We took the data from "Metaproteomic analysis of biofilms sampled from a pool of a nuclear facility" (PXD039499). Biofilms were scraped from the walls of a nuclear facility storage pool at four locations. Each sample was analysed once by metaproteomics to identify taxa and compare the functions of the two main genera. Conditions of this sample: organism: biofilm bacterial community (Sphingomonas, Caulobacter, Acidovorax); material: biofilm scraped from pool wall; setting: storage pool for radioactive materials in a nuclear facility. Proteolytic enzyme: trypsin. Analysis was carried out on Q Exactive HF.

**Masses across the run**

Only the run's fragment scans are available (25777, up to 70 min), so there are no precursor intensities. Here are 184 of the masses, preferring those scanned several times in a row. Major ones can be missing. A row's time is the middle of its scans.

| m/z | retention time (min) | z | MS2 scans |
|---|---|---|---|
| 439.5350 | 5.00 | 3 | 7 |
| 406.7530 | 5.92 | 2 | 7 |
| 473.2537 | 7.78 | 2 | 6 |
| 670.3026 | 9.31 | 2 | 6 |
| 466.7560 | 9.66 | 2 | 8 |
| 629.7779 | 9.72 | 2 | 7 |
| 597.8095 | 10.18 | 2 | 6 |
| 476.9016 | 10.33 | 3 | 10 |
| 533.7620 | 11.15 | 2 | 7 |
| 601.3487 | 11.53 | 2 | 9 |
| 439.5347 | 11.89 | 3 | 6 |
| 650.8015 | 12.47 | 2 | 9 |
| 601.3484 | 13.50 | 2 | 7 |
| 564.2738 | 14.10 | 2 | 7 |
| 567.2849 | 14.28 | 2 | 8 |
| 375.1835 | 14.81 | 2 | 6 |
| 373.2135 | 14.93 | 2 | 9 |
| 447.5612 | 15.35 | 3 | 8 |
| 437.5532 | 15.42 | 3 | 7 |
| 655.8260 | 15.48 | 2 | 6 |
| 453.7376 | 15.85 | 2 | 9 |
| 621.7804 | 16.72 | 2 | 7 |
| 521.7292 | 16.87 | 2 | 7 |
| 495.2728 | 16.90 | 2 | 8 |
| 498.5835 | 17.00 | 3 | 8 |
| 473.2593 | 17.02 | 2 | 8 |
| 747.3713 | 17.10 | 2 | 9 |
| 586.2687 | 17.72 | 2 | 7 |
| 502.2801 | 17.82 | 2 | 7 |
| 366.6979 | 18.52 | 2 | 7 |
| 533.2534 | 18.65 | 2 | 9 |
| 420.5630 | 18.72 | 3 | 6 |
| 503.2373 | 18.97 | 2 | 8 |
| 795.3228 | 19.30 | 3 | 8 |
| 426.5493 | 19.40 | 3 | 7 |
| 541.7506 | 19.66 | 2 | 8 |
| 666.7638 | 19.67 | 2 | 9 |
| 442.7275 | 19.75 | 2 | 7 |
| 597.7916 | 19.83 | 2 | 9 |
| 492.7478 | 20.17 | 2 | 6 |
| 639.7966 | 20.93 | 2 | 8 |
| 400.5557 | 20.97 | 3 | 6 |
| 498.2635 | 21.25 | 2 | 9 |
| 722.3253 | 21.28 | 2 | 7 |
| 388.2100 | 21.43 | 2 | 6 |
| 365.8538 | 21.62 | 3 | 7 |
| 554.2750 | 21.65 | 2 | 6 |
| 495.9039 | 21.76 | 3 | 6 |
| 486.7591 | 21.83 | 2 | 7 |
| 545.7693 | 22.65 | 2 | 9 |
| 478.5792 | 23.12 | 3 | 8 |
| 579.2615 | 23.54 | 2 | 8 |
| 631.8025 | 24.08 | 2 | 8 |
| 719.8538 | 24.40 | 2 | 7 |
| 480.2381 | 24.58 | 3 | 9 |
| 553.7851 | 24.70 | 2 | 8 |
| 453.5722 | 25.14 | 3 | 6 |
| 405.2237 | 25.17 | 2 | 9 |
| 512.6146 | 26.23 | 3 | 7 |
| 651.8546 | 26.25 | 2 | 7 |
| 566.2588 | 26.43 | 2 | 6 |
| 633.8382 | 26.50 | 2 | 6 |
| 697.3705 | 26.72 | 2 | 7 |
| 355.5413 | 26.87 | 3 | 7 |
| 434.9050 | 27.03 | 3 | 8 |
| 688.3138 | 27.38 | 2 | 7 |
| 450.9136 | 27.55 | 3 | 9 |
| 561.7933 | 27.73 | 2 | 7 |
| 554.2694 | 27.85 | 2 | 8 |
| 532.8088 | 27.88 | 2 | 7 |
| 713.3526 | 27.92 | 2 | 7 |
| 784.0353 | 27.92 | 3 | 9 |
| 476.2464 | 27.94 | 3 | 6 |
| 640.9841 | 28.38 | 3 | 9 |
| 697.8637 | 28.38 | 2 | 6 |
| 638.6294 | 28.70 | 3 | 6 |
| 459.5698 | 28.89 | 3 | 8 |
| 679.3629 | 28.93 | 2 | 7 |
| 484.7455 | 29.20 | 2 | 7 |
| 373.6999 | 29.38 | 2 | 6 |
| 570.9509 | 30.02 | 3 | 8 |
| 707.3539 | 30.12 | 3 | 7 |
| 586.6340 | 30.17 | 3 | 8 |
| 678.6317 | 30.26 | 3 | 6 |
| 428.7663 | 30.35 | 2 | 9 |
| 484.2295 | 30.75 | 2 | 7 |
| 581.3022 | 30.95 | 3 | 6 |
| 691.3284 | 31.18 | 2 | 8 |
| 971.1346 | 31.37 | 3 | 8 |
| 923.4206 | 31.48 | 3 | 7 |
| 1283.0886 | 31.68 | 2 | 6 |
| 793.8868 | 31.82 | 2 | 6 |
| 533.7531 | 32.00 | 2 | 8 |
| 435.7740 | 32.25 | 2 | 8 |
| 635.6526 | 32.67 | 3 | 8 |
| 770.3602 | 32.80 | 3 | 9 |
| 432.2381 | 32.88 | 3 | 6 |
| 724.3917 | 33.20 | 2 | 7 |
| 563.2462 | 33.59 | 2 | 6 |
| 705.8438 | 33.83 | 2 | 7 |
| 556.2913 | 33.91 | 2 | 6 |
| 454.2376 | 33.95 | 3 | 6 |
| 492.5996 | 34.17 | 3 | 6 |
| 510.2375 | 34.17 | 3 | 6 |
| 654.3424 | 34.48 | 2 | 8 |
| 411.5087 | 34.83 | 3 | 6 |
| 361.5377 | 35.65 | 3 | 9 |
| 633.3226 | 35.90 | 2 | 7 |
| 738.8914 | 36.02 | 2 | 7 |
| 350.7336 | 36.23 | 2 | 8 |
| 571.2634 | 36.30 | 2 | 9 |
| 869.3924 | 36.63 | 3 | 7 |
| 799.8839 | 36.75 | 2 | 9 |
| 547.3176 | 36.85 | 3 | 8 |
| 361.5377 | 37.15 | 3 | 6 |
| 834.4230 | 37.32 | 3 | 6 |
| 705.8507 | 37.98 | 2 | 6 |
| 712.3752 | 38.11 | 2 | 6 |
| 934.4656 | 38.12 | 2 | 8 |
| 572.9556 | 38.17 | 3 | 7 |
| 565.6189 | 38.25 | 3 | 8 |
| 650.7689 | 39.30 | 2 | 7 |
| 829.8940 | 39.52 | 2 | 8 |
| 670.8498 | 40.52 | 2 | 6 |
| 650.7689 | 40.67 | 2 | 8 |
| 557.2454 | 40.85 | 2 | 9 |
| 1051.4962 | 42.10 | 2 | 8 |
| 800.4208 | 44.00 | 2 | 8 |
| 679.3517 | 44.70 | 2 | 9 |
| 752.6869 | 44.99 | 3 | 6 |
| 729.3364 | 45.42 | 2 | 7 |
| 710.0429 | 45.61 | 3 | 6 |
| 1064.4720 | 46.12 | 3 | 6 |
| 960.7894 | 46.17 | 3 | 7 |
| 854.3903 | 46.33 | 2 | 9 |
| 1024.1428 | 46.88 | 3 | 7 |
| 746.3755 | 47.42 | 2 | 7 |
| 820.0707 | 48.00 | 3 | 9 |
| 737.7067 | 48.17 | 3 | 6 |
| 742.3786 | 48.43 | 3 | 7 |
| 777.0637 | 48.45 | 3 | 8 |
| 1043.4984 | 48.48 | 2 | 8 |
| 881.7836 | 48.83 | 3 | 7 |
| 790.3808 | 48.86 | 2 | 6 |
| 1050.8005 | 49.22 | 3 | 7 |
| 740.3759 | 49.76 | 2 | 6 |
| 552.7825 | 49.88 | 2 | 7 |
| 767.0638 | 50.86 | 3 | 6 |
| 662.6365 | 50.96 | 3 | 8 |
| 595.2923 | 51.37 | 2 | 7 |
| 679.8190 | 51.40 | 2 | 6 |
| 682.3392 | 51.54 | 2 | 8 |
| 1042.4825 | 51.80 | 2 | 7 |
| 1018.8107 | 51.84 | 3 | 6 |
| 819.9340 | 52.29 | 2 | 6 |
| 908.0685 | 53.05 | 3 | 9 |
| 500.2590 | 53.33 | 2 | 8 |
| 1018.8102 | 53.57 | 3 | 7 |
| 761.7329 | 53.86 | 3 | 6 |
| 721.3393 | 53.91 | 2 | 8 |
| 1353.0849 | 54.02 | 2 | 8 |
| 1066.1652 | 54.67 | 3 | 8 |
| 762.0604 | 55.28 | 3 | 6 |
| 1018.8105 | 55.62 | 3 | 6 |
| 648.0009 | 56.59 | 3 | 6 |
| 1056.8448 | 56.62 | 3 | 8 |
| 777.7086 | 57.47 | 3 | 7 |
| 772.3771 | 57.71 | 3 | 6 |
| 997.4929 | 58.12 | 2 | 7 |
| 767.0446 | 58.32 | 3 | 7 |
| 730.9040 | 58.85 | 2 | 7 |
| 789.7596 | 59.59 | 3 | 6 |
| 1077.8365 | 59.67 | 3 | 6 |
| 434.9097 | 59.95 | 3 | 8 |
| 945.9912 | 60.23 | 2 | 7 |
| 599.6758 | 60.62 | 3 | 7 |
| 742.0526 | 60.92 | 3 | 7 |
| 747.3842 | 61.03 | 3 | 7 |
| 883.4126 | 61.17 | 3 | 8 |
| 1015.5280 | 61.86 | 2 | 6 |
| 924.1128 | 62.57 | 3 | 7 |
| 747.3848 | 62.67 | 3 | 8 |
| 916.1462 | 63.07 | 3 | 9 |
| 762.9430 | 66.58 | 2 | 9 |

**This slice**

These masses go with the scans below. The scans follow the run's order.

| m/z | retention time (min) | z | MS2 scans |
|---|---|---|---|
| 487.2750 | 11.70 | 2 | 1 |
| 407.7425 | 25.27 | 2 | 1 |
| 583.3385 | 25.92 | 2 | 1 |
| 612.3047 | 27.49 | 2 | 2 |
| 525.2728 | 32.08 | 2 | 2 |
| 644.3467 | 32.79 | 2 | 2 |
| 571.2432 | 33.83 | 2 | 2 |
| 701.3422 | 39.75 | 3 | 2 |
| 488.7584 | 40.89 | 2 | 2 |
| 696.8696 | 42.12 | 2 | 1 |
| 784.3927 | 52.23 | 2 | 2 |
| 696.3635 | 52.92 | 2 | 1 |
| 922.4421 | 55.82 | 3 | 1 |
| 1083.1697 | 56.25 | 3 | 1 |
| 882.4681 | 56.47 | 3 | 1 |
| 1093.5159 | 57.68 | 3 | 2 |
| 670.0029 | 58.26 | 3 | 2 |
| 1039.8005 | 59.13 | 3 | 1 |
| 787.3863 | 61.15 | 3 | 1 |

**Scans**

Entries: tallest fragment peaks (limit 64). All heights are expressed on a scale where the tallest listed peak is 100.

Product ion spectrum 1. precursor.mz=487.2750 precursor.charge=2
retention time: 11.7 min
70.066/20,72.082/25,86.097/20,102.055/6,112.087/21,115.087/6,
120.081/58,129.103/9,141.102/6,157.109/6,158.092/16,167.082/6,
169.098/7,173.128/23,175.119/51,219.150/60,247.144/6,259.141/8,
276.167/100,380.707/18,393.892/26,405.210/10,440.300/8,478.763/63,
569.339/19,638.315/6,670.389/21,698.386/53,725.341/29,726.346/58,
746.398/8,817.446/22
Matches: {"RAVLEETR": "99%"}
Fragment ions:
70.066/20 = ?,72.082/25 = immonium V,86.097/20 = immonium L/I,102.055/6 = immonium E,112.087/21 = immonium R-NH3,115.087/6 = ?,
120.081/58 = ?,129.103/9 = ?,141.102/6 = ?,157.109/6 = y1-H2O,158.092/16 = y1-NH3,167.082/6 = ?,
169.098/7 = ?,173.128/23 = ?,175.119/51 = y1,219.150/60 = ?,247.144/6 = ?,259.141/8 = y2-NH3,
276.167/100 = y2,380.707/18 = ?,393.892/26 = ?,405.210/10 = y3,440.300/8 = b4,478.763/63 = prec-NH3++,
569.339/19 = b5,638.315/6 = ?,670.389/21 = a6,698.386/53 = b6,725.341/29 = ?,726.346/58 = ?,
746.398/8 = y6,817.446/22 = y7

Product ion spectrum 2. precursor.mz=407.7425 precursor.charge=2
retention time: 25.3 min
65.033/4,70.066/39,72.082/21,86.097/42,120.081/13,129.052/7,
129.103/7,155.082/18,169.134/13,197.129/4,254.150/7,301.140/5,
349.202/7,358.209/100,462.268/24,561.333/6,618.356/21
Matches: {"VPGVSISR": "98%"}
Fragment ions:
65.033/4 = ?,70.066/39 = immonium P,72.082/21 = immonium V,86.097/42 = immonium L/I,120.081/13 = ?,129.052/7 = ?,
129.103/7 = ?,155.082/18 = int PG,169.134/13 = a2,197.129/4 = b2,254.150/7 = b3,301.140/5 = ?,
349.202/7 = y7-H2O++,358.209/100 = y7++,462.268/24 = y4,561.333/6 = y5,618.356/21 = y6

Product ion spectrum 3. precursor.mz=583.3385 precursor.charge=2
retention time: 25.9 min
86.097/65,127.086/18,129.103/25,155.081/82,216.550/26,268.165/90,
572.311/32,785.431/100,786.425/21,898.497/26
Matches: {"GPLLNVGRPDK": "90%"}
Fragment ions:
86.097/65 = immonium L/I,127.086/18 = a2,129.103/25 = y1-H2O,155.081/82 = b2,216.550/26 = ?,268.165/90 = b3,
572.311/32 = y5,785.431/100 = y7,786.425/21 = ?,898.497/26 = y8

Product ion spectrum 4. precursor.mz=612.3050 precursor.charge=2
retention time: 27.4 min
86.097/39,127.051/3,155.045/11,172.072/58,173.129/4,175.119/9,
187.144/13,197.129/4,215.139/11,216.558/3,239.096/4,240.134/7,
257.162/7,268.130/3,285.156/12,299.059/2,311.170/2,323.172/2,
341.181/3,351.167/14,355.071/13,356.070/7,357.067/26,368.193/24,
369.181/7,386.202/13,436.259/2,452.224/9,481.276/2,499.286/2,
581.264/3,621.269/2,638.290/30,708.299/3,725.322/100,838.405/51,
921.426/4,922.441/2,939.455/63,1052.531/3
Matches: {"GNITISGEYNR": "99%"}
Fragment ions:
86.097/39 = immonium L/I,127.051/3 = ?,155.045/11 = b2-NH3,172.072/58 = b2,173.129/4 = ?,175.119/9 = y1,
187.144/13 = int IT-CO,197.129/4 = int IT-H2O,215.139/11 = int IT,216.558/3 = ?,239.096/4 = ?,240.134/7 = ?,
257.162/7 = a3,268.130/3 = b3-NH3,285.156/12 = b3,299.059/2 = ?,311.170/2 = ?,323.172/2 = ?,
341.181/3 = ?,351.167/14 = ?,355.071/13 = ?,356.070/7 = ?,357.067/26 = ?,368.193/24 = b4-H2O,
369.181/7 = b4-NH3,386.202/13 = b4,436.259/2 = ?,452.224/9 = y3,481.276/2 = b5-H2O,499.286/2 = b5,
581.264/3 = y4,621.269/2 = y5-NH3,638.290/30 = y5,708.299/3 = y6-NH3,725.322/100 = y6,838.405/51 = y7,
921.426/4 = ?,922.441/2 = ?,939.455/63 = y8,1052.531/3 = y9

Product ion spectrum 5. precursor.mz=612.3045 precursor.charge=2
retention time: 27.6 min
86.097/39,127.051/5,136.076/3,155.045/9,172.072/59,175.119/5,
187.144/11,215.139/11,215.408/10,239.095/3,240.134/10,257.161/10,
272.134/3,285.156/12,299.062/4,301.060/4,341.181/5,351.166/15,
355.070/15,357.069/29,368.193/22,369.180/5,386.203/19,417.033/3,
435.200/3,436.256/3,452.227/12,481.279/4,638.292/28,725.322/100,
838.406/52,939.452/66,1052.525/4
The same precursor as scan 4 and at about the same time. Recurring here: that scan's b3, b4, y1, y3, y5, y6, y7 and y8.
Matches: {"GNITISGEYNR": "99%"}
Fragment ions:
86.097/39 = immonium L/I,127.051/5 = ?,136.076/3 = immonium Y,155.045/9 = b2-NH3,172.072/59 = b2,175.119/5 = y1,
187.144/11 = int IT-CO,215.139/11 = int IT,215.408/10 = ?,239.095/3 = ?,240.134/10 = ?,257.161/10 = a3,
272.134/3 = y2-NH3,285.156/12 = b3,299.062/4 = ?,301.060/4 = ?,341.181/5 = ?,351.166/15 = ?,
355.070/15 = ?,357.069/29 = ?,368.193/22 = b4-H2O,369.180/5 = b4-NH3,386.203/19 = b4,417.033/3 = ?,
435.200/3 = y3-NH3,436.256/3 = ?,452.227/12 = y3,481.279/4 = b5-H2O,638.292/28 = y5,725.322/100 = y6,
838.406/52 = y7,939.452/66 = y8,1052.525/4 = ?

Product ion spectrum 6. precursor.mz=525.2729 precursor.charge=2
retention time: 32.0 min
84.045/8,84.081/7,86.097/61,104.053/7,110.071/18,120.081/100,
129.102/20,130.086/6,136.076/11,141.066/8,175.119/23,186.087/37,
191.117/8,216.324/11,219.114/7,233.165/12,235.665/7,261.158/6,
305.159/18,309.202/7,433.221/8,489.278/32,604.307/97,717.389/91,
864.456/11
Matches: {"GGAFLDQSVR": "99%"}
Fragment ions:
84.045/8 = immonium Q-NH3,84.081/7 = ?,86.097/61 = immonium L/I,104.053/7 = ?,110.071/18 = ?,120.081/100 = immonium F,
129.102/20 = ?,130.086/6 = ?,136.076/11 = ?,141.066/8 = ?,175.119/23 = y1,186.087/37 = b3,
191.117/8 = int AF-CO,216.324/11 = ?,219.114/7 = int AF,233.165/12 = int FL-CO,235.665/7 = ?,261.158/6 = int FL,
305.159/18 = ?,309.202/7 = ?,433.221/8 = ?,489.278/32 = y4,604.307/97 = y5,717.389/91 = y6,
864.456/11 = y7

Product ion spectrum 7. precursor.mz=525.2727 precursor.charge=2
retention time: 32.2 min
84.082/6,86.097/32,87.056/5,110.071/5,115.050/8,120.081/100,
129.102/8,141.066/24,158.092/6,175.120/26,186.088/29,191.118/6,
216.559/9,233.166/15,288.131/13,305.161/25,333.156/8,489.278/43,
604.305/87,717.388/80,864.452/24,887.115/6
The same precursor as scan 6 and at about the same time. The peaks in common include scan 6's b3, y1, y4, y5, y6 and y7.
Matches: {"GGAFLDQSVR": "99%"}
Fragment ions:
84.082/6 = ?,86.097/32 = immonium L/I,87.056/5 = a2,110.071/5 = ?,115.050/8 = b2,120.081/100 = immonium F,
129.102/8 = ?,141.066/24 = ?,158.092/6 = a3,175.120/26 = y1,186.088/29 = b3,191.118/6 = ?,
216.559/9 = ?,233.166/15 = ?,288.131/13 = ?,305.161/25 = a4,333.156/8 = b4,489.278/43 = y4,
604.305/87 = y5,717.388/80 = y6,864.452/24 = y7,887.115/6 = ?

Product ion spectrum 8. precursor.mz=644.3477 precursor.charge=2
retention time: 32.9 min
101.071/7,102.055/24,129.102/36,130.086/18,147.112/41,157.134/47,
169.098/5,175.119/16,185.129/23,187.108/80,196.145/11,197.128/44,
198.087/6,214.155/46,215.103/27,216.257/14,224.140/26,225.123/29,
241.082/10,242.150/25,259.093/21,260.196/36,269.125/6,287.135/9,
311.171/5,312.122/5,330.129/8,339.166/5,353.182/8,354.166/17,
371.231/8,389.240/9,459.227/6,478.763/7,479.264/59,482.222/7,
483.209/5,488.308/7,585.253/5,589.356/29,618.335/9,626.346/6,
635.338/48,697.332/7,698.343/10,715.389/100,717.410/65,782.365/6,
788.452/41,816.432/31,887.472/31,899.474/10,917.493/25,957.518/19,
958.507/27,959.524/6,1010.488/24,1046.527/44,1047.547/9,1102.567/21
Matches: {"AIGSAATPPAGFAR picked at isotope +1": "99%"}
Fragment ions:
101.071/7 = ?,102.055/24 = ?,129.102/36 = ?,130.086/18 = ?,147.112/41 = ?,157.134/47 = a2,
169.098/5 = ?,175.119/16 = y1,185.129/23 = b2,187.108/80 = ?,196.145/11 = ?,197.128/44 = ?,
198.087/6 = ?,214.155/46 = a3,215.103/27 = ?,216.257/14 = ?,224.140/26 = b3-H2O,225.123/29 = ?,
241.082/10 = ?,242.150/25 = b3,259.093/21 = ?,260.196/36 = ?,269.125/6 = ?,287.135/9 = int GSAA,
311.171/5 = b4-H2O,312.122/5 = ?,330.129/8 = ?,339.166/5 = ?,353.182/8 = ?,354.166/17 = ?,
371.231/8 = ?,389.240/9 = ?,459.227/6 = ?,478.763/7 = ?,479.264/59 = ?,482.222/7 = ?,
483.209/5 = ?,488.308/7 = ?,585.253/5 = ?,589.356/29 = ?,618.335/9 = y6,626.346/6 = ?,
635.338/48 = prec-NH3++,697.332/7 = ?,698.343/10 = ?,715.389/100 = y7,717.410/65 = ?,782.365/6 = ?,
788.452/41 = ?,816.432/31 = y8,887.472/31 = y9,899.474/10 = ?,917.493/25 = ?,957.518/19 = ?,
958.507/27 = y10,959.524/6 = ?,1010.488/24 = ?,1046.527/44 = ?,1047.547/9 = ?,1102.567/21 = y12
Probably mixed in: QLEEAGATVELK (2+), giving y1 147.112, y2 260.196, y3 389.240, y4 488.308, y5 589.356, y7 717.410, y8 788.452, y9 917.493

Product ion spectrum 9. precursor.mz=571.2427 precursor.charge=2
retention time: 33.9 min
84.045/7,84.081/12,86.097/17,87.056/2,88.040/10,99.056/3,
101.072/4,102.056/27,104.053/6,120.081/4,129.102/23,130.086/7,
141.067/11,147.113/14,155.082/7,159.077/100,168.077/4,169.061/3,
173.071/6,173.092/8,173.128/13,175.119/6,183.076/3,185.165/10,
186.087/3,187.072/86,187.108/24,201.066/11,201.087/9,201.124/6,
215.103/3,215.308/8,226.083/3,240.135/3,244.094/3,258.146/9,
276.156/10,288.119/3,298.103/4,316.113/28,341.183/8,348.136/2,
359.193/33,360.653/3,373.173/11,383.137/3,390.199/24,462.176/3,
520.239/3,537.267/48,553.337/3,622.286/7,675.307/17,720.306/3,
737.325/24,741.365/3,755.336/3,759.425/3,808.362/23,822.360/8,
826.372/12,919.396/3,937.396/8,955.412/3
Matches: unknown

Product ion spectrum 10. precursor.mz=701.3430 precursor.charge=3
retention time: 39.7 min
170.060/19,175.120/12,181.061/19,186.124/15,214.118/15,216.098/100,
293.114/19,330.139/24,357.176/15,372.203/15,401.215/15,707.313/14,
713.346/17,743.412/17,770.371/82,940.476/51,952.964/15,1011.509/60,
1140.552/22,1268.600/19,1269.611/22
Matches: {"SQNVYELQEAGIGGIC[Carbamidomethyl]HAR": "99%"}
Fragment ions:
170.060/19 = ?,175.120/12 = y1,181.061/19 = ?,186.124/15 = int NV-CO,214.118/15 = int NV,216.098/100 = b2,
293.114/19 = int YE,330.139/24 = b3,357.176/15 = y6++,372.203/15 = ?,401.215/15 = ?,707.313/14 = ?,
713.346/17 = y6,743.412/17 = ?,770.371/82 = y7,940.476/51 = y9,952.964/15 = ?,1011.509/60 = y10,
1140.552/22 = y11,1268.600/19 = y12,1269.611/22 = y12 M+1

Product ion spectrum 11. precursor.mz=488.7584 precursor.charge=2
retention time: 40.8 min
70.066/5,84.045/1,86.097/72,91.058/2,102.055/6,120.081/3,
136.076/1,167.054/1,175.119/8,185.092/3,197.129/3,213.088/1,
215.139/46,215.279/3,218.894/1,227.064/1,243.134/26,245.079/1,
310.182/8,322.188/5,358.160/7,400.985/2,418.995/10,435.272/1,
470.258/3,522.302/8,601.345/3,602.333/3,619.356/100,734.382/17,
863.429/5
Matches: {"LEDPSLFR": "99%"}
Fragment ions:
70.066/5 = immonium P,84.045/1 = immonium E-H2O,86.097/72 = immonium L/I,91.058/2 = ?,102.055/6 = immonium E,120.081/3 = immonium F,
136.076/1 = ?,167.054/1 = ?,175.119/8 = y1,185.092/3 = int PS,197.129/3 = ?,213.088/1 = int DP,
215.139/46 = a2,215.279/3 = ?,218.894/1 = ?,227.064/1 = int ED-H2O,243.134/26 = b2,245.079/1 = int ED,
310.182/8 = y5++,322.188/5 = y2,358.160/7 = b3,400.985/2 = ?,418.995/10 = ?,435.272/1 = y3,
470.258/3 = ?,522.302/8 = y4,601.345/3 = y5-H2O,602.333/3 = y5-NH3,619.356/100 = y5,734.382/17 = y6,
863.429/5 = y7

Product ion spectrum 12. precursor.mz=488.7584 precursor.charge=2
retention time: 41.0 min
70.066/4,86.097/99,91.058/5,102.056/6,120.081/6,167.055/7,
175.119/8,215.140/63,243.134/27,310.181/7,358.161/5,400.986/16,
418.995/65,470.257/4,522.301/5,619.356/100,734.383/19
Same precursor as scan 11 and at about the same time. Recurring here: scan 11's b2, b3, y1, y4, y5, y5++ and y6.
Matches: {"LEDPSLFR": "80%", "EIDPALYR": "15%"}
Another sequence also explains some of the peaks.
Fragment ions (best match):
70.066/4 = immonium P,86.097/99 = immonium L/I,91.058/5 = ?,102.056/6 = immonium E,120.081/6 = immonium F,167.055/7 = ?,
175.119/8 = y1,215.140/63 = a2,243.134/27 = b2,310.181/7 = y5++,358.161/5 = b3,400.986/16 = ?,
418.995/65 = ?,470.257/4 = ?,522.301/5 = y4,619.356/100 = y5,734.383/19 = y6

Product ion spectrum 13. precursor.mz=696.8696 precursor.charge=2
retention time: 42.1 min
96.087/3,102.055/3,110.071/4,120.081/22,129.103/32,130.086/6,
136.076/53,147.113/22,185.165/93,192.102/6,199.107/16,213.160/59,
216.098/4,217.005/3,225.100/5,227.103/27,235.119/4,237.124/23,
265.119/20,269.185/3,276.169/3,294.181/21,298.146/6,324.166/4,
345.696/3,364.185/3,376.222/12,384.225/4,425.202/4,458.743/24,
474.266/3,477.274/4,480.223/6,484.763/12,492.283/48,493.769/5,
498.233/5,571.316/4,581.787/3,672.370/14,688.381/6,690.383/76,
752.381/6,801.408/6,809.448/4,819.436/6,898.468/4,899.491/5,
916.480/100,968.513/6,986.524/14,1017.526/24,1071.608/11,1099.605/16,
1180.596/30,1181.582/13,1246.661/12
Matches: {"LVYTPEPTPTFK": "90%"}
Fragment ions:
96.087/3 = ?,102.055/3 = immonium E,110.071/4 = ?,120.081/22 = immonium F,129.103/32 = y1-H2O,130.086/6 = y1-NH3,
136.076/53 = immonium Y,147.113/22 = y1,185.165/93 = a2,192.102/6 = ?,199.107/16 = int TP,213.160/59 = b2,
216.098/4 = ?,217.005/3 = ?,225.100/5 = ?,227.103/27 = int PE,235.119/4 = ?,237.124/23 = int YT-CO,
265.119/20 = int YT,269.185/3 = ?,276.169/3 = y2-H2O,294.181/21 = y2,298.146/6 = ?,324.166/4 = ?,
345.696/3 = y6++,364.185/3 = int VYT,376.222/12 = b3,384.225/4 = ?,425.202/4 = int TPEP,458.743/24 = y8++,
474.266/3 = ?,477.274/4 = b4,480.223/6 = ?,484.763/12 = ?,492.283/48 = y4,493.769/5 = ?,
498.233/5 = ?,571.316/4 = ?,581.787/3 = ?,672.370/14 = y6-H2O,688.381/6 = ?,690.383/76 = y6,
752.381/6 = ?,801.408/6 = y7-H2O,809.448/4 = ?,819.436/6 = ?,898.468/4 = y8-H2O,899.491/5 = ?,
916.480/100 = y8,968.513/6 = ?,986.524/14 = ?,1017.526/24 = y9,1071.608/11 = ?,1099.605/16 = ?,
1180.596/30 = y10,1181.582/13 = ?,1246.661/12 = ?

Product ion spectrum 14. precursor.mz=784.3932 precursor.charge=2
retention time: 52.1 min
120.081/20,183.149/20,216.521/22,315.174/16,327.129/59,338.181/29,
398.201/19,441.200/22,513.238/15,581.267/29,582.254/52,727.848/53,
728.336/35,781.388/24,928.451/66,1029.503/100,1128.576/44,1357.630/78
Matches: {"LPGGDVTFSLGGEYR": "99%"}
Fragment ions:
120.081/20 = immonium F,183.149/20 = a2,216.521/22 = ?,315.174/16 = ?,327.129/59 = int PGGD,338.181/29 = y2,
398.201/19 = ?,441.200/22 = ?,513.238/15 = ?,581.267/29 = y5,582.254/52 = ?,727.848/53 = y14++,
728.336/35 = ?,781.388/24 = y7,928.451/66 = y8,1029.503/100 = y9,1128.576/44 = y10,1357.630/78 = y13

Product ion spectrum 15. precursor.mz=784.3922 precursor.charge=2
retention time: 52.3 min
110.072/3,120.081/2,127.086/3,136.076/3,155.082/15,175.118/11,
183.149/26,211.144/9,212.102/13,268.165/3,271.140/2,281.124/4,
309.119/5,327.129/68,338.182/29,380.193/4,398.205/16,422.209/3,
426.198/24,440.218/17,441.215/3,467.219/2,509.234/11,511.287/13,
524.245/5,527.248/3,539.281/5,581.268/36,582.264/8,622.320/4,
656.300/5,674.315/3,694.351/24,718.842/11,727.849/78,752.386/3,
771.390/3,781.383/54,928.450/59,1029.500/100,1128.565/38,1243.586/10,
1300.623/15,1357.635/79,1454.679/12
The same precursor as scan 14 and at about the same time. The peaks in common include that scan's y2, y5, y7, y8, y9, y10, y13 and y14++.
Matches: {"LPGGDVTFSLGGEYR": "99%"}
Fragment ions:
110.072/3 = ?,120.081/2 = immonium F,127.086/3 = int PG-CO,136.076/3 = immonium Y,155.082/15 = int PG,175.118/11 = y1,
183.149/26 = a2,211.144/9 = b2,212.102/13 = int PGG,268.165/3 = b3,271.140/2 = ?,281.124/4 = ?,
309.119/5 = ?,327.129/68 = int PGGD,338.182/29 = y2,380.193/4 = ?,398.205/16 = ?,422.209/3 = ?,
426.198/24 = int PGGDV,440.218/17 = b5,441.215/3 = ?,467.219/2 = y3,509.234/11 = ?,511.287/13 = a6,
524.245/5 = y4,527.248/3 = int PGGDVT,539.281/5 = b6,581.268/36 = y5,582.264/8 = ?,622.320/4 = b7-H2O,
656.300/5 = ?,674.315/3 = ?,694.351/24 = y6,718.842/11 = y14-H2O++,727.849/78 = y14++,752.386/3 = ?,
771.390/3 = ?,781.383/54 = y7,928.450/59 = y8,1029.500/100 = y9,1128.565/38 = y10,1243.586/10 = y11,
1300.623/15 = y12,1357.635/79 = y13,1454.679/12 = y14

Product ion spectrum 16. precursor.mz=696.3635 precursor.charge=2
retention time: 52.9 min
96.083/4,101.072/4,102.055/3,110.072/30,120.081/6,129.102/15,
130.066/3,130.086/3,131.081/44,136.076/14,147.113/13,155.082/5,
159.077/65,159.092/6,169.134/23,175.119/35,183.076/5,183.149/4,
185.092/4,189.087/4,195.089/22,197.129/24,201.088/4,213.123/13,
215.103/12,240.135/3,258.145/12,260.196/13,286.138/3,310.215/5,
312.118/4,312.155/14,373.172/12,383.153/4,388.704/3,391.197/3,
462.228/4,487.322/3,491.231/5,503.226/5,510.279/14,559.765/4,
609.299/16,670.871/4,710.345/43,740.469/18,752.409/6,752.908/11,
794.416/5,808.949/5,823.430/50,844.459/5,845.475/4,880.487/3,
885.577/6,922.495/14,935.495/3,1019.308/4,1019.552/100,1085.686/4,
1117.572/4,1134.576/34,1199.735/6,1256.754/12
Matches: {"SAVDPVLTFATDR": "99%"}
Fragment ions:
96.083/4 = ?,101.072/4 = ?,102.055/3 = ?,110.072/30 = ?,120.081/6 = immonium F,129.102/15 = ?,
130.066/3 = ?,130.086/3 = ?,131.081/44 = a2,136.076/14 = ?,147.113/13 = ?,155.082/5 = ?,
159.077/65 = b2,159.092/6 = ?,169.134/23 = int PV-CO,175.119/35 = y1,183.076/5 = ?,183.149/4 = ?,
185.092/4 = ?,189.087/4 = ?,195.089/22 = ?,197.129/24 = int PV,201.088/4 = ?,213.123/13 = ?,
215.103/12 = int VD,240.135/3 = b3-H2O,258.145/12 = b3,260.196/13 = ?,286.138/3 = int AVD,310.215/5 = int PVL,
312.118/4 = ?,312.155/14 = int VDP,373.172/12 = b4,383.153/4 = ?,388.704/3 = ?,391.197/3 = y3,
462.228/4 = y4,487.322/3 = ?,491.231/5 = ?,503.226/5 = ?,510.279/14 = y9++,559.765/4 = ?,
609.299/16 = y5,670.871/4 = ?,710.345/43 = y6,740.469/18 = ?,752.409/6 = ?,752.908/11 = ?,
794.416/5 = ?,808.949/5 = ?,823.430/50 = y7,844.459/5 = ?,845.475/4 = ?,880.487/3 = ?,
885.577/6 = ?,922.495/14 = y8,935.495/3 = ?,1019.308/4 = ?,1019.552/100 = y9,1085.686/4 = ?,
1117.572/4 = ?,1134.576/34 = y10,1199.735/6 = ?,1256.754/12 = ?

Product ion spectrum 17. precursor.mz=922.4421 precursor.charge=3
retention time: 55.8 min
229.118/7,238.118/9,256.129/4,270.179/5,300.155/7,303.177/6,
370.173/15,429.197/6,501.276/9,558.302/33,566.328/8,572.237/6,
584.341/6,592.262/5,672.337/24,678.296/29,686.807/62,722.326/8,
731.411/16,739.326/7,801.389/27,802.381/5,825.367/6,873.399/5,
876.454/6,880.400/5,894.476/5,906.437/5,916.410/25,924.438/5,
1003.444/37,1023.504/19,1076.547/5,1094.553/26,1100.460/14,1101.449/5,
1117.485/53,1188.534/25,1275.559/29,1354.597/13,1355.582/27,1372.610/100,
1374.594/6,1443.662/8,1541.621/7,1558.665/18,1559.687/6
Matches: {"VAVGGSIFYEAIDAPSANSDENGPTQR": "99%"}
Fragment ions:
229.118/7 = int ID,238.118/9 = int APS-H2O,256.129/4 = int APS,270.179/5 = b3,300.155/7 = int AID,303.177/6 = y2,
370.173/15 = int PSAN,429.197/6 = int EAID,501.276/9 = y4,558.302/33 = y5,566.328/8 = b7-H2O,572.237/6 = ?,
584.341/6 = b7,592.262/5 = ?,672.337/24 = y6,678.296/29 = y13-NH3++,686.807/62 = y13++,722.326/8 = y14++,
731.411/16 = b8,739.326/7 = ?,801.389/27 = y7,802.381/5 = ?,825.367/6 = ?,873.399/5 = ?,
876.454/6 = b9-H2O,880.400/5 = ?,894.476/5 = b9,906.437/5 = ?,916.410/25 = y8,924.438/5 = ?,
1003.444/37 = y9,1023.504/19 = b10,1076.547/5 = b11-H2O,1094.553/26 = b11,1100.460/14 = y10-NH3,1101.449/5 = ?,
1117.485/53 = y10,1188.534/25 = y11,1275.559/29 = y12,1354.597/13 = y13-H2O,1355.582/27 = y13-NH3,1372.610/100 = y13,
1374.594/6 = ?,1443.662/8 = y14,1541.621/7 = y15-NH3,1558.665/18 = y15,1559.687/6 = ?

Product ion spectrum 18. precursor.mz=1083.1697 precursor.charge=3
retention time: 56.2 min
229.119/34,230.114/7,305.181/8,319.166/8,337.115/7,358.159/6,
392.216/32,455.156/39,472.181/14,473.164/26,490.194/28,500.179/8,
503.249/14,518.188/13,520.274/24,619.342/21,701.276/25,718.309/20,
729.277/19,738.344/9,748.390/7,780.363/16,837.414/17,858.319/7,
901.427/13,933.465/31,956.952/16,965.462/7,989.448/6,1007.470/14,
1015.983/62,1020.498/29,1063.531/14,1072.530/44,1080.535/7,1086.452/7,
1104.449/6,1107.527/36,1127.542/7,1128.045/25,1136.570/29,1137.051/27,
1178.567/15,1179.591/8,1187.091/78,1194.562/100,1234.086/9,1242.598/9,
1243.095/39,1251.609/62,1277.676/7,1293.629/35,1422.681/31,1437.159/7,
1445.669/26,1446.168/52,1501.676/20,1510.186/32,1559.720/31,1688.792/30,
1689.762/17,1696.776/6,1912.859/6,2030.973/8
Matches: {"DIEN[Ammonia-loss]QYETQITQIEHEVSSSGQEVQSSAK": "65%"}
Fragment ions:
229.119/34 = b2,230.114/7 = int TQ,305.181/8 = y3,319.166/8 = ?,337.115/7 = ?,358.159/6 = b3,
392.216/32 = y4,455.156/39 = ?,472.181/14 = ?,473.164/26 = ?,490.194/28 = ?,500.179/8 = ?,
503.249/14 = y5-NH3,518.188/13 = int EN[Ammonia-loss]QY,520.274/24 = y5,619.342/21 = y6,701.276/25 = ?,718.309/20 = ?,
729.277/19 = b6-NH3,738.344/9 = ?,748.390/7 = y7,780.363/16 = y15++,837.414/17 = ?,858.319/7 = b7-NH3,
901.427/13 = y17++,933.465/31 = y9,956.952/16 = y18-NH3++,965.462/7 = y18++,989.448/6 = ?,1007.470/14 = y19-NH3++,
1015.983/62 = y19++,1020.498/29 = y10,1063.531/14 = y20-H2O++,1072.530/44 = y20++,1080.535/7 = ?,1086.452/7 = b9-H2O,
1104.449/6 = b9,1107.527/36 = y11,1127.542/7 = y21-H2O++,1128.045/25 = y21-NH3++,1136.570/29 = y21++,1137.051/27 = ?,
1178.567/15 = y22-NH3++,1179.591/8 = ?,1187.091/78 = y22++,1194.562/100 = y12,1234.086/9 = ?,1242.598/9 = y23-H2O++,
1243.095/39 = y23-NH3++,1251.609/62 = y23++,1277.676/7 = ?,1293.629/35 = y13,1422.681/31 = y14,1437.159/7 = y26-NH3++,
1445.669/26 = y26++,1446.168/52 = y26++ M+1,1501.676/20 = y27-NH3++,1510.186/32 = y27++,1559.720/31 = b13,1688.792/30 = b14,
1689.762/17 = ?,1696.776/6 = ?,1912.859/6 = y18-NH3,2030.973/8 = y19

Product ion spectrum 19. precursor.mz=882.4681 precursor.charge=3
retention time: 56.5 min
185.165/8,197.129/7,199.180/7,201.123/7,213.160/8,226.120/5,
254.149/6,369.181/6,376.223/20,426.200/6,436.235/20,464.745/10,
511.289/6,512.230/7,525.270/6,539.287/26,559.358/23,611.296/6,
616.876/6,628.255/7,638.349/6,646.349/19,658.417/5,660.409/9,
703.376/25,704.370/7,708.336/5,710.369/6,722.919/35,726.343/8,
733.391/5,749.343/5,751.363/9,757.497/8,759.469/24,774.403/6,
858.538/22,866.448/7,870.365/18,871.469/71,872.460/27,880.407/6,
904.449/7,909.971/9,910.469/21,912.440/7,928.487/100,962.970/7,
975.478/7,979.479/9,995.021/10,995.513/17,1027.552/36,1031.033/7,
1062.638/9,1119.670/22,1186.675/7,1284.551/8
Matches: {"VIYYVGPVDPVGEEVVGPAGPTTATR picked at isotope +2": "90%"}
Fragment ions:
185.165/8 = a2,197.129/7 = int PV,199.180/7 = ?,201.123/7 = ?,213.160/8 = b2,226.120/5 = int GPA,
254.149/6 = int VGP,369.181/6 = ?,376.223/20 = b3,426.200/6 = int YYV,436.235/20 = y9++,464.745/10 = y10++,
511.289/6 = a4,512.230/7 = ?,525.270/6 = int PAGPTT,539.287/26 = b4,559.358/23 = ?,611.296/6 = ?,
616.876/6 = ?,628.255/7 = ?,638.349/6 = b5,646.349/19 = y6,658.417/5 = ?,660.409/9 = ?,
703.376/25 = y7,704.370/7 = ?,708.336/5 = ?,710.369/6 = ?,722.919/35 = ?,726.343/8 = ?,
733.391/5 = ?,749.343/5 = ?,751.363/9 = ?,757.497/8 = ?,759.469/24 = ?,774.403/6 = y8,
858.538/22 = ?,866.448/7 = ?,870.365/18 = ?,871.469/71 = y9,872.460/27 = ?,880.407/6 = ?,
904.449/7 = ?,909.971/9 = ?,910.469/21 = y10-H2O,912.440/7 = ?,928.487/100 = y10,962.970/7 = ?,
975.478/7 = ?,979.479/9 = ?,995.021/10 = ?,995.513/17 = ?,1027.552/36 = y11,1031.033/7 = ?,
1062.638/9 = ?,1119.670/22 = ?,1186.675/7 = ?,1284.551/8 = ?

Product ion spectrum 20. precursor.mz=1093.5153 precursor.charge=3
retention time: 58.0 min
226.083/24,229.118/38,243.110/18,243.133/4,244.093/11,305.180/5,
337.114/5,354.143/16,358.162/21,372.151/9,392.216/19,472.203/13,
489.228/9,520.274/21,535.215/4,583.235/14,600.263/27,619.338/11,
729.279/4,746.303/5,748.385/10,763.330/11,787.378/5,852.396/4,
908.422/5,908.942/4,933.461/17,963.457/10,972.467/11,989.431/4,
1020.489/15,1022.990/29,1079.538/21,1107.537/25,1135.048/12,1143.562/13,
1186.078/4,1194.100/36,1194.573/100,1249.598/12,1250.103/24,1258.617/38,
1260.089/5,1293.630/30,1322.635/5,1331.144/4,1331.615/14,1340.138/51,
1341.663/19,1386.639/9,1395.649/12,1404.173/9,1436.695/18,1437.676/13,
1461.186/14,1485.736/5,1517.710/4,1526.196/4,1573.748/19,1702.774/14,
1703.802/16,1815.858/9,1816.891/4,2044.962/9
Matches: {"DIENQYETQITQIEHE[Methyl]VSSSGQEVQSSAK": "90%"}
Fragment ions:
226.083/24 = int EN-H2O,229.118/38 = b2,243.110/18 = int NQ,243.133/4 = int IE,244.093/11 = int EN,305.180/5 = y3,
337.114/5 = ?,354.143/16 = int ENQ-H2O,358.162/21 = b3,372.151/9 = int ENQ,392.216/19 = y4,472.203/13 = b4,
489.228/9 = ?,520.274/21 = y5,535.215/4 = int ENQY,583.235/14 = b5-NH3,600.263/27 = b5,619.338/11 = y6,
729.279/4 = ?,746.303/5 = b6-NH3,748.385/10 = y7,763.330/11 = b6,787.378/5 = y15++,852.396/4 = ?,
908.422/5 = y17++,908.942/4 = ?,933.461/17 = y9,963.457/10 = y18-H2O++,972.467/11 = y18++,989.431/4 = ?,
1020.489/15 = y10,1022.990/29 = y19++,1079.538/21 = y20++,1107.537/25 = y11,1135.048/12 = y21-NH3++,1143.562/13 = y21++,
1186.078/4 = ?,1194.100/36 = y22++,1194.573/100 = y12,1249.598/12 = y23-H2O++,1250.103/24 = y23-NH3++,1258.617/38 = y23++,
1260.089/5 = ?,1293.630/30 = y13,1322.635/5 = ?,1331.144/4 = y24-H2O++,1331.615/14 = y24-NH3++,1340.138/51 = y24++,
1341.663/19 = ?,1386.639/9 = ?,1395.649/12 = y25-NH3++,1404.173/9 = y25++,1436.695/18 = y14,1437.676/13 = ?,
1461.186/14 = y26++,1485.736/5 = ?,1517.710/4 = ?,1526.196/4 = ?,1573.748/19 = y15,1702.774/14 = y16,
1703.802/16 = ?,1815.858/9 = y17,1816.891/4 = ?,2044.962/9 = y19

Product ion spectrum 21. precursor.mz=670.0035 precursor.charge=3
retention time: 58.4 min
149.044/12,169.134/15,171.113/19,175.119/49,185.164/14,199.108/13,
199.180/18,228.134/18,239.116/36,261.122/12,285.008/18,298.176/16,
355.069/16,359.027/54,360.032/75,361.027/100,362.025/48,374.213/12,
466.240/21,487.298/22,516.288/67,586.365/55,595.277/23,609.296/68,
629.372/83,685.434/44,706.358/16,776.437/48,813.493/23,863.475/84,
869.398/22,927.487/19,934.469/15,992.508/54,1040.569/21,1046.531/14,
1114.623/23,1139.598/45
Matches: {"THNLE[Methyl]PYFESFINNLR": "90%"}
Fragment ions:
149.044/12 = ?,169.134/15 = ?,171.113/19 = ?,175.119/49 = y1,185.164/14 = ?,199.108/13 = ?,
199.180/18 = ?,228.134/18 = int NL,239.116/36 = b2,261.122/12 = int PY,285.008/18 = ?,298.176/16 = ?,
355.069/16 = ?,359.027/54 = ?,360.032/75 = ?,361.027/100 = ?,362.025/48 = ?,374.213/12 = ?,
466.240/21 = b4,487.298/22 = ?,516.288/67 = y4,586.365/55 = ?,595.277/23 = ?,609.296/68 = b5,
629.372/83 = y5,685.434/44 = ?,706.358/16 = b6,776.437/48 = y6,813.493/23 = ?,863.475/84 = y7,
869.398/22 = b7,927.487/19 = ?,934.469/15 = ?,992.508/54 = y8,1040.569/21 = ?,1046.531/14 = ?,
1114.623/23 = ?,1139.598/45 = y9

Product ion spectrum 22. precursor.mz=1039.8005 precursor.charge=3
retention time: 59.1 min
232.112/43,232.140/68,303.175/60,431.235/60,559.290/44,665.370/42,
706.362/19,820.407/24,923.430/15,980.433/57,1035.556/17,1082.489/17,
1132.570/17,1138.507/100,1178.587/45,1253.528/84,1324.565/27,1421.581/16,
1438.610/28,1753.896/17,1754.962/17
Matches: {"YGLTYDQVGLDASFFNADGTC[Carbamidomethyl]NFQQAGR picked at isotope +2": "85%"}
Fragment ions:
232.112/43 = ?,232.140/68 = y2,303.175/60 = y3,431.235/60 = y4,559.290/44 = y5,665.370/42 = ?,
706.362/19 = y6,820.407/24 = y7,923.430/15 = ?,980.433/57 = y8,1035.556/17 = ?,1082.489/17 = ?,
1132.570/17 = ?,1138.507/100 = y10,1178.587/45 = ?,1253.528/84 = y11,1324.565/27 = y12,1421.581/16 = y13-NH3,
1438.610/28 = y13,1753.896/17 = ?,1754.962/17 = ?

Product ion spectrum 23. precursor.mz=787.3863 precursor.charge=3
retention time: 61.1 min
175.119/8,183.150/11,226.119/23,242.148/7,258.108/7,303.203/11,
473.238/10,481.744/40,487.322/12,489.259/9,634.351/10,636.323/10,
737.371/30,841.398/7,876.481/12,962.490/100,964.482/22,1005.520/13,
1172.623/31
Matches: {"AGEGFYSSLGFAPLPQTFWQR picked at isotope +1": "90%"}
Fragment ions:
175.119/8 = y1,183.150/11 = ?,226.119/23 = int PQ,242.148/7 = ?,258.108/7 = b3,303.203/11 = ?,
473.238/10 = y7-NH3++,481.744/40 = y7++,487.322/12 = ?,489.259/9 = y3,634.351/10 = ?,636.323/10 = y4,
737.371/30 = y5,841.398/7 = ?,876.481/12 = ?,962.490/100 = y7,964.482/22 = ?,1005.520/13 = ?,
1172.623/31 = y9

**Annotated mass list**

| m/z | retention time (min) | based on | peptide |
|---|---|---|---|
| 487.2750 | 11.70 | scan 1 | RAVLEETR |
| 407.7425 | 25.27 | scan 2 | VPGVSISR |
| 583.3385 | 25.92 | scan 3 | GPLLNVGRPDK |
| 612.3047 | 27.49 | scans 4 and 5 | GNITISGEYNR |
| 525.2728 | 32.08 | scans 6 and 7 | GGAFLDQSVR |
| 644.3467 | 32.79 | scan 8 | AIGSAATPPAGFAR picked at isotope +1 |
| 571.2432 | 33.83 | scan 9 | unlabelled |
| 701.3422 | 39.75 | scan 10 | SQNVYELQEAGIGGIC[Carbamidomethyl]HAR |
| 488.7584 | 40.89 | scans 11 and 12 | LEDPSLFR |
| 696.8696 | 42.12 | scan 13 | LVYTPEPTPTFK |
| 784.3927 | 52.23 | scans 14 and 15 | LPGGDVTFSLGGEYR |
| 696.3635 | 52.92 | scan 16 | SAVDPVLTFATDR |
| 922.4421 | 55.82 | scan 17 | VAVGGSIFYEAIDAPSANSDENGPTQR |
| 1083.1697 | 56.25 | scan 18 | DIEN[Ammonia-loss]QYETQITQIEHEVSSSGQEVQSSAK (uncertain) |
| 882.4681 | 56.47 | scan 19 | VIYYVGPVDPVGEEVVGPAGPTTATR picked at isotope +2 |
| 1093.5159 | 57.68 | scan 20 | DIENQYETQITQIEHE[Methyl]VSSSGQEVQSSAK |
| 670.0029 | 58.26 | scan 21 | THNLE[Methyl]PYFESFINNLR |
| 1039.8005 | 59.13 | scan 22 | YGLTYDQVGLDASFFNADGTC[Carbamidomethyl]NFQQAGR picked at isotope +2 |
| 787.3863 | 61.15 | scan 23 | AGEGFYSSLGFAPLPQTFWQR picked at isotope +1 |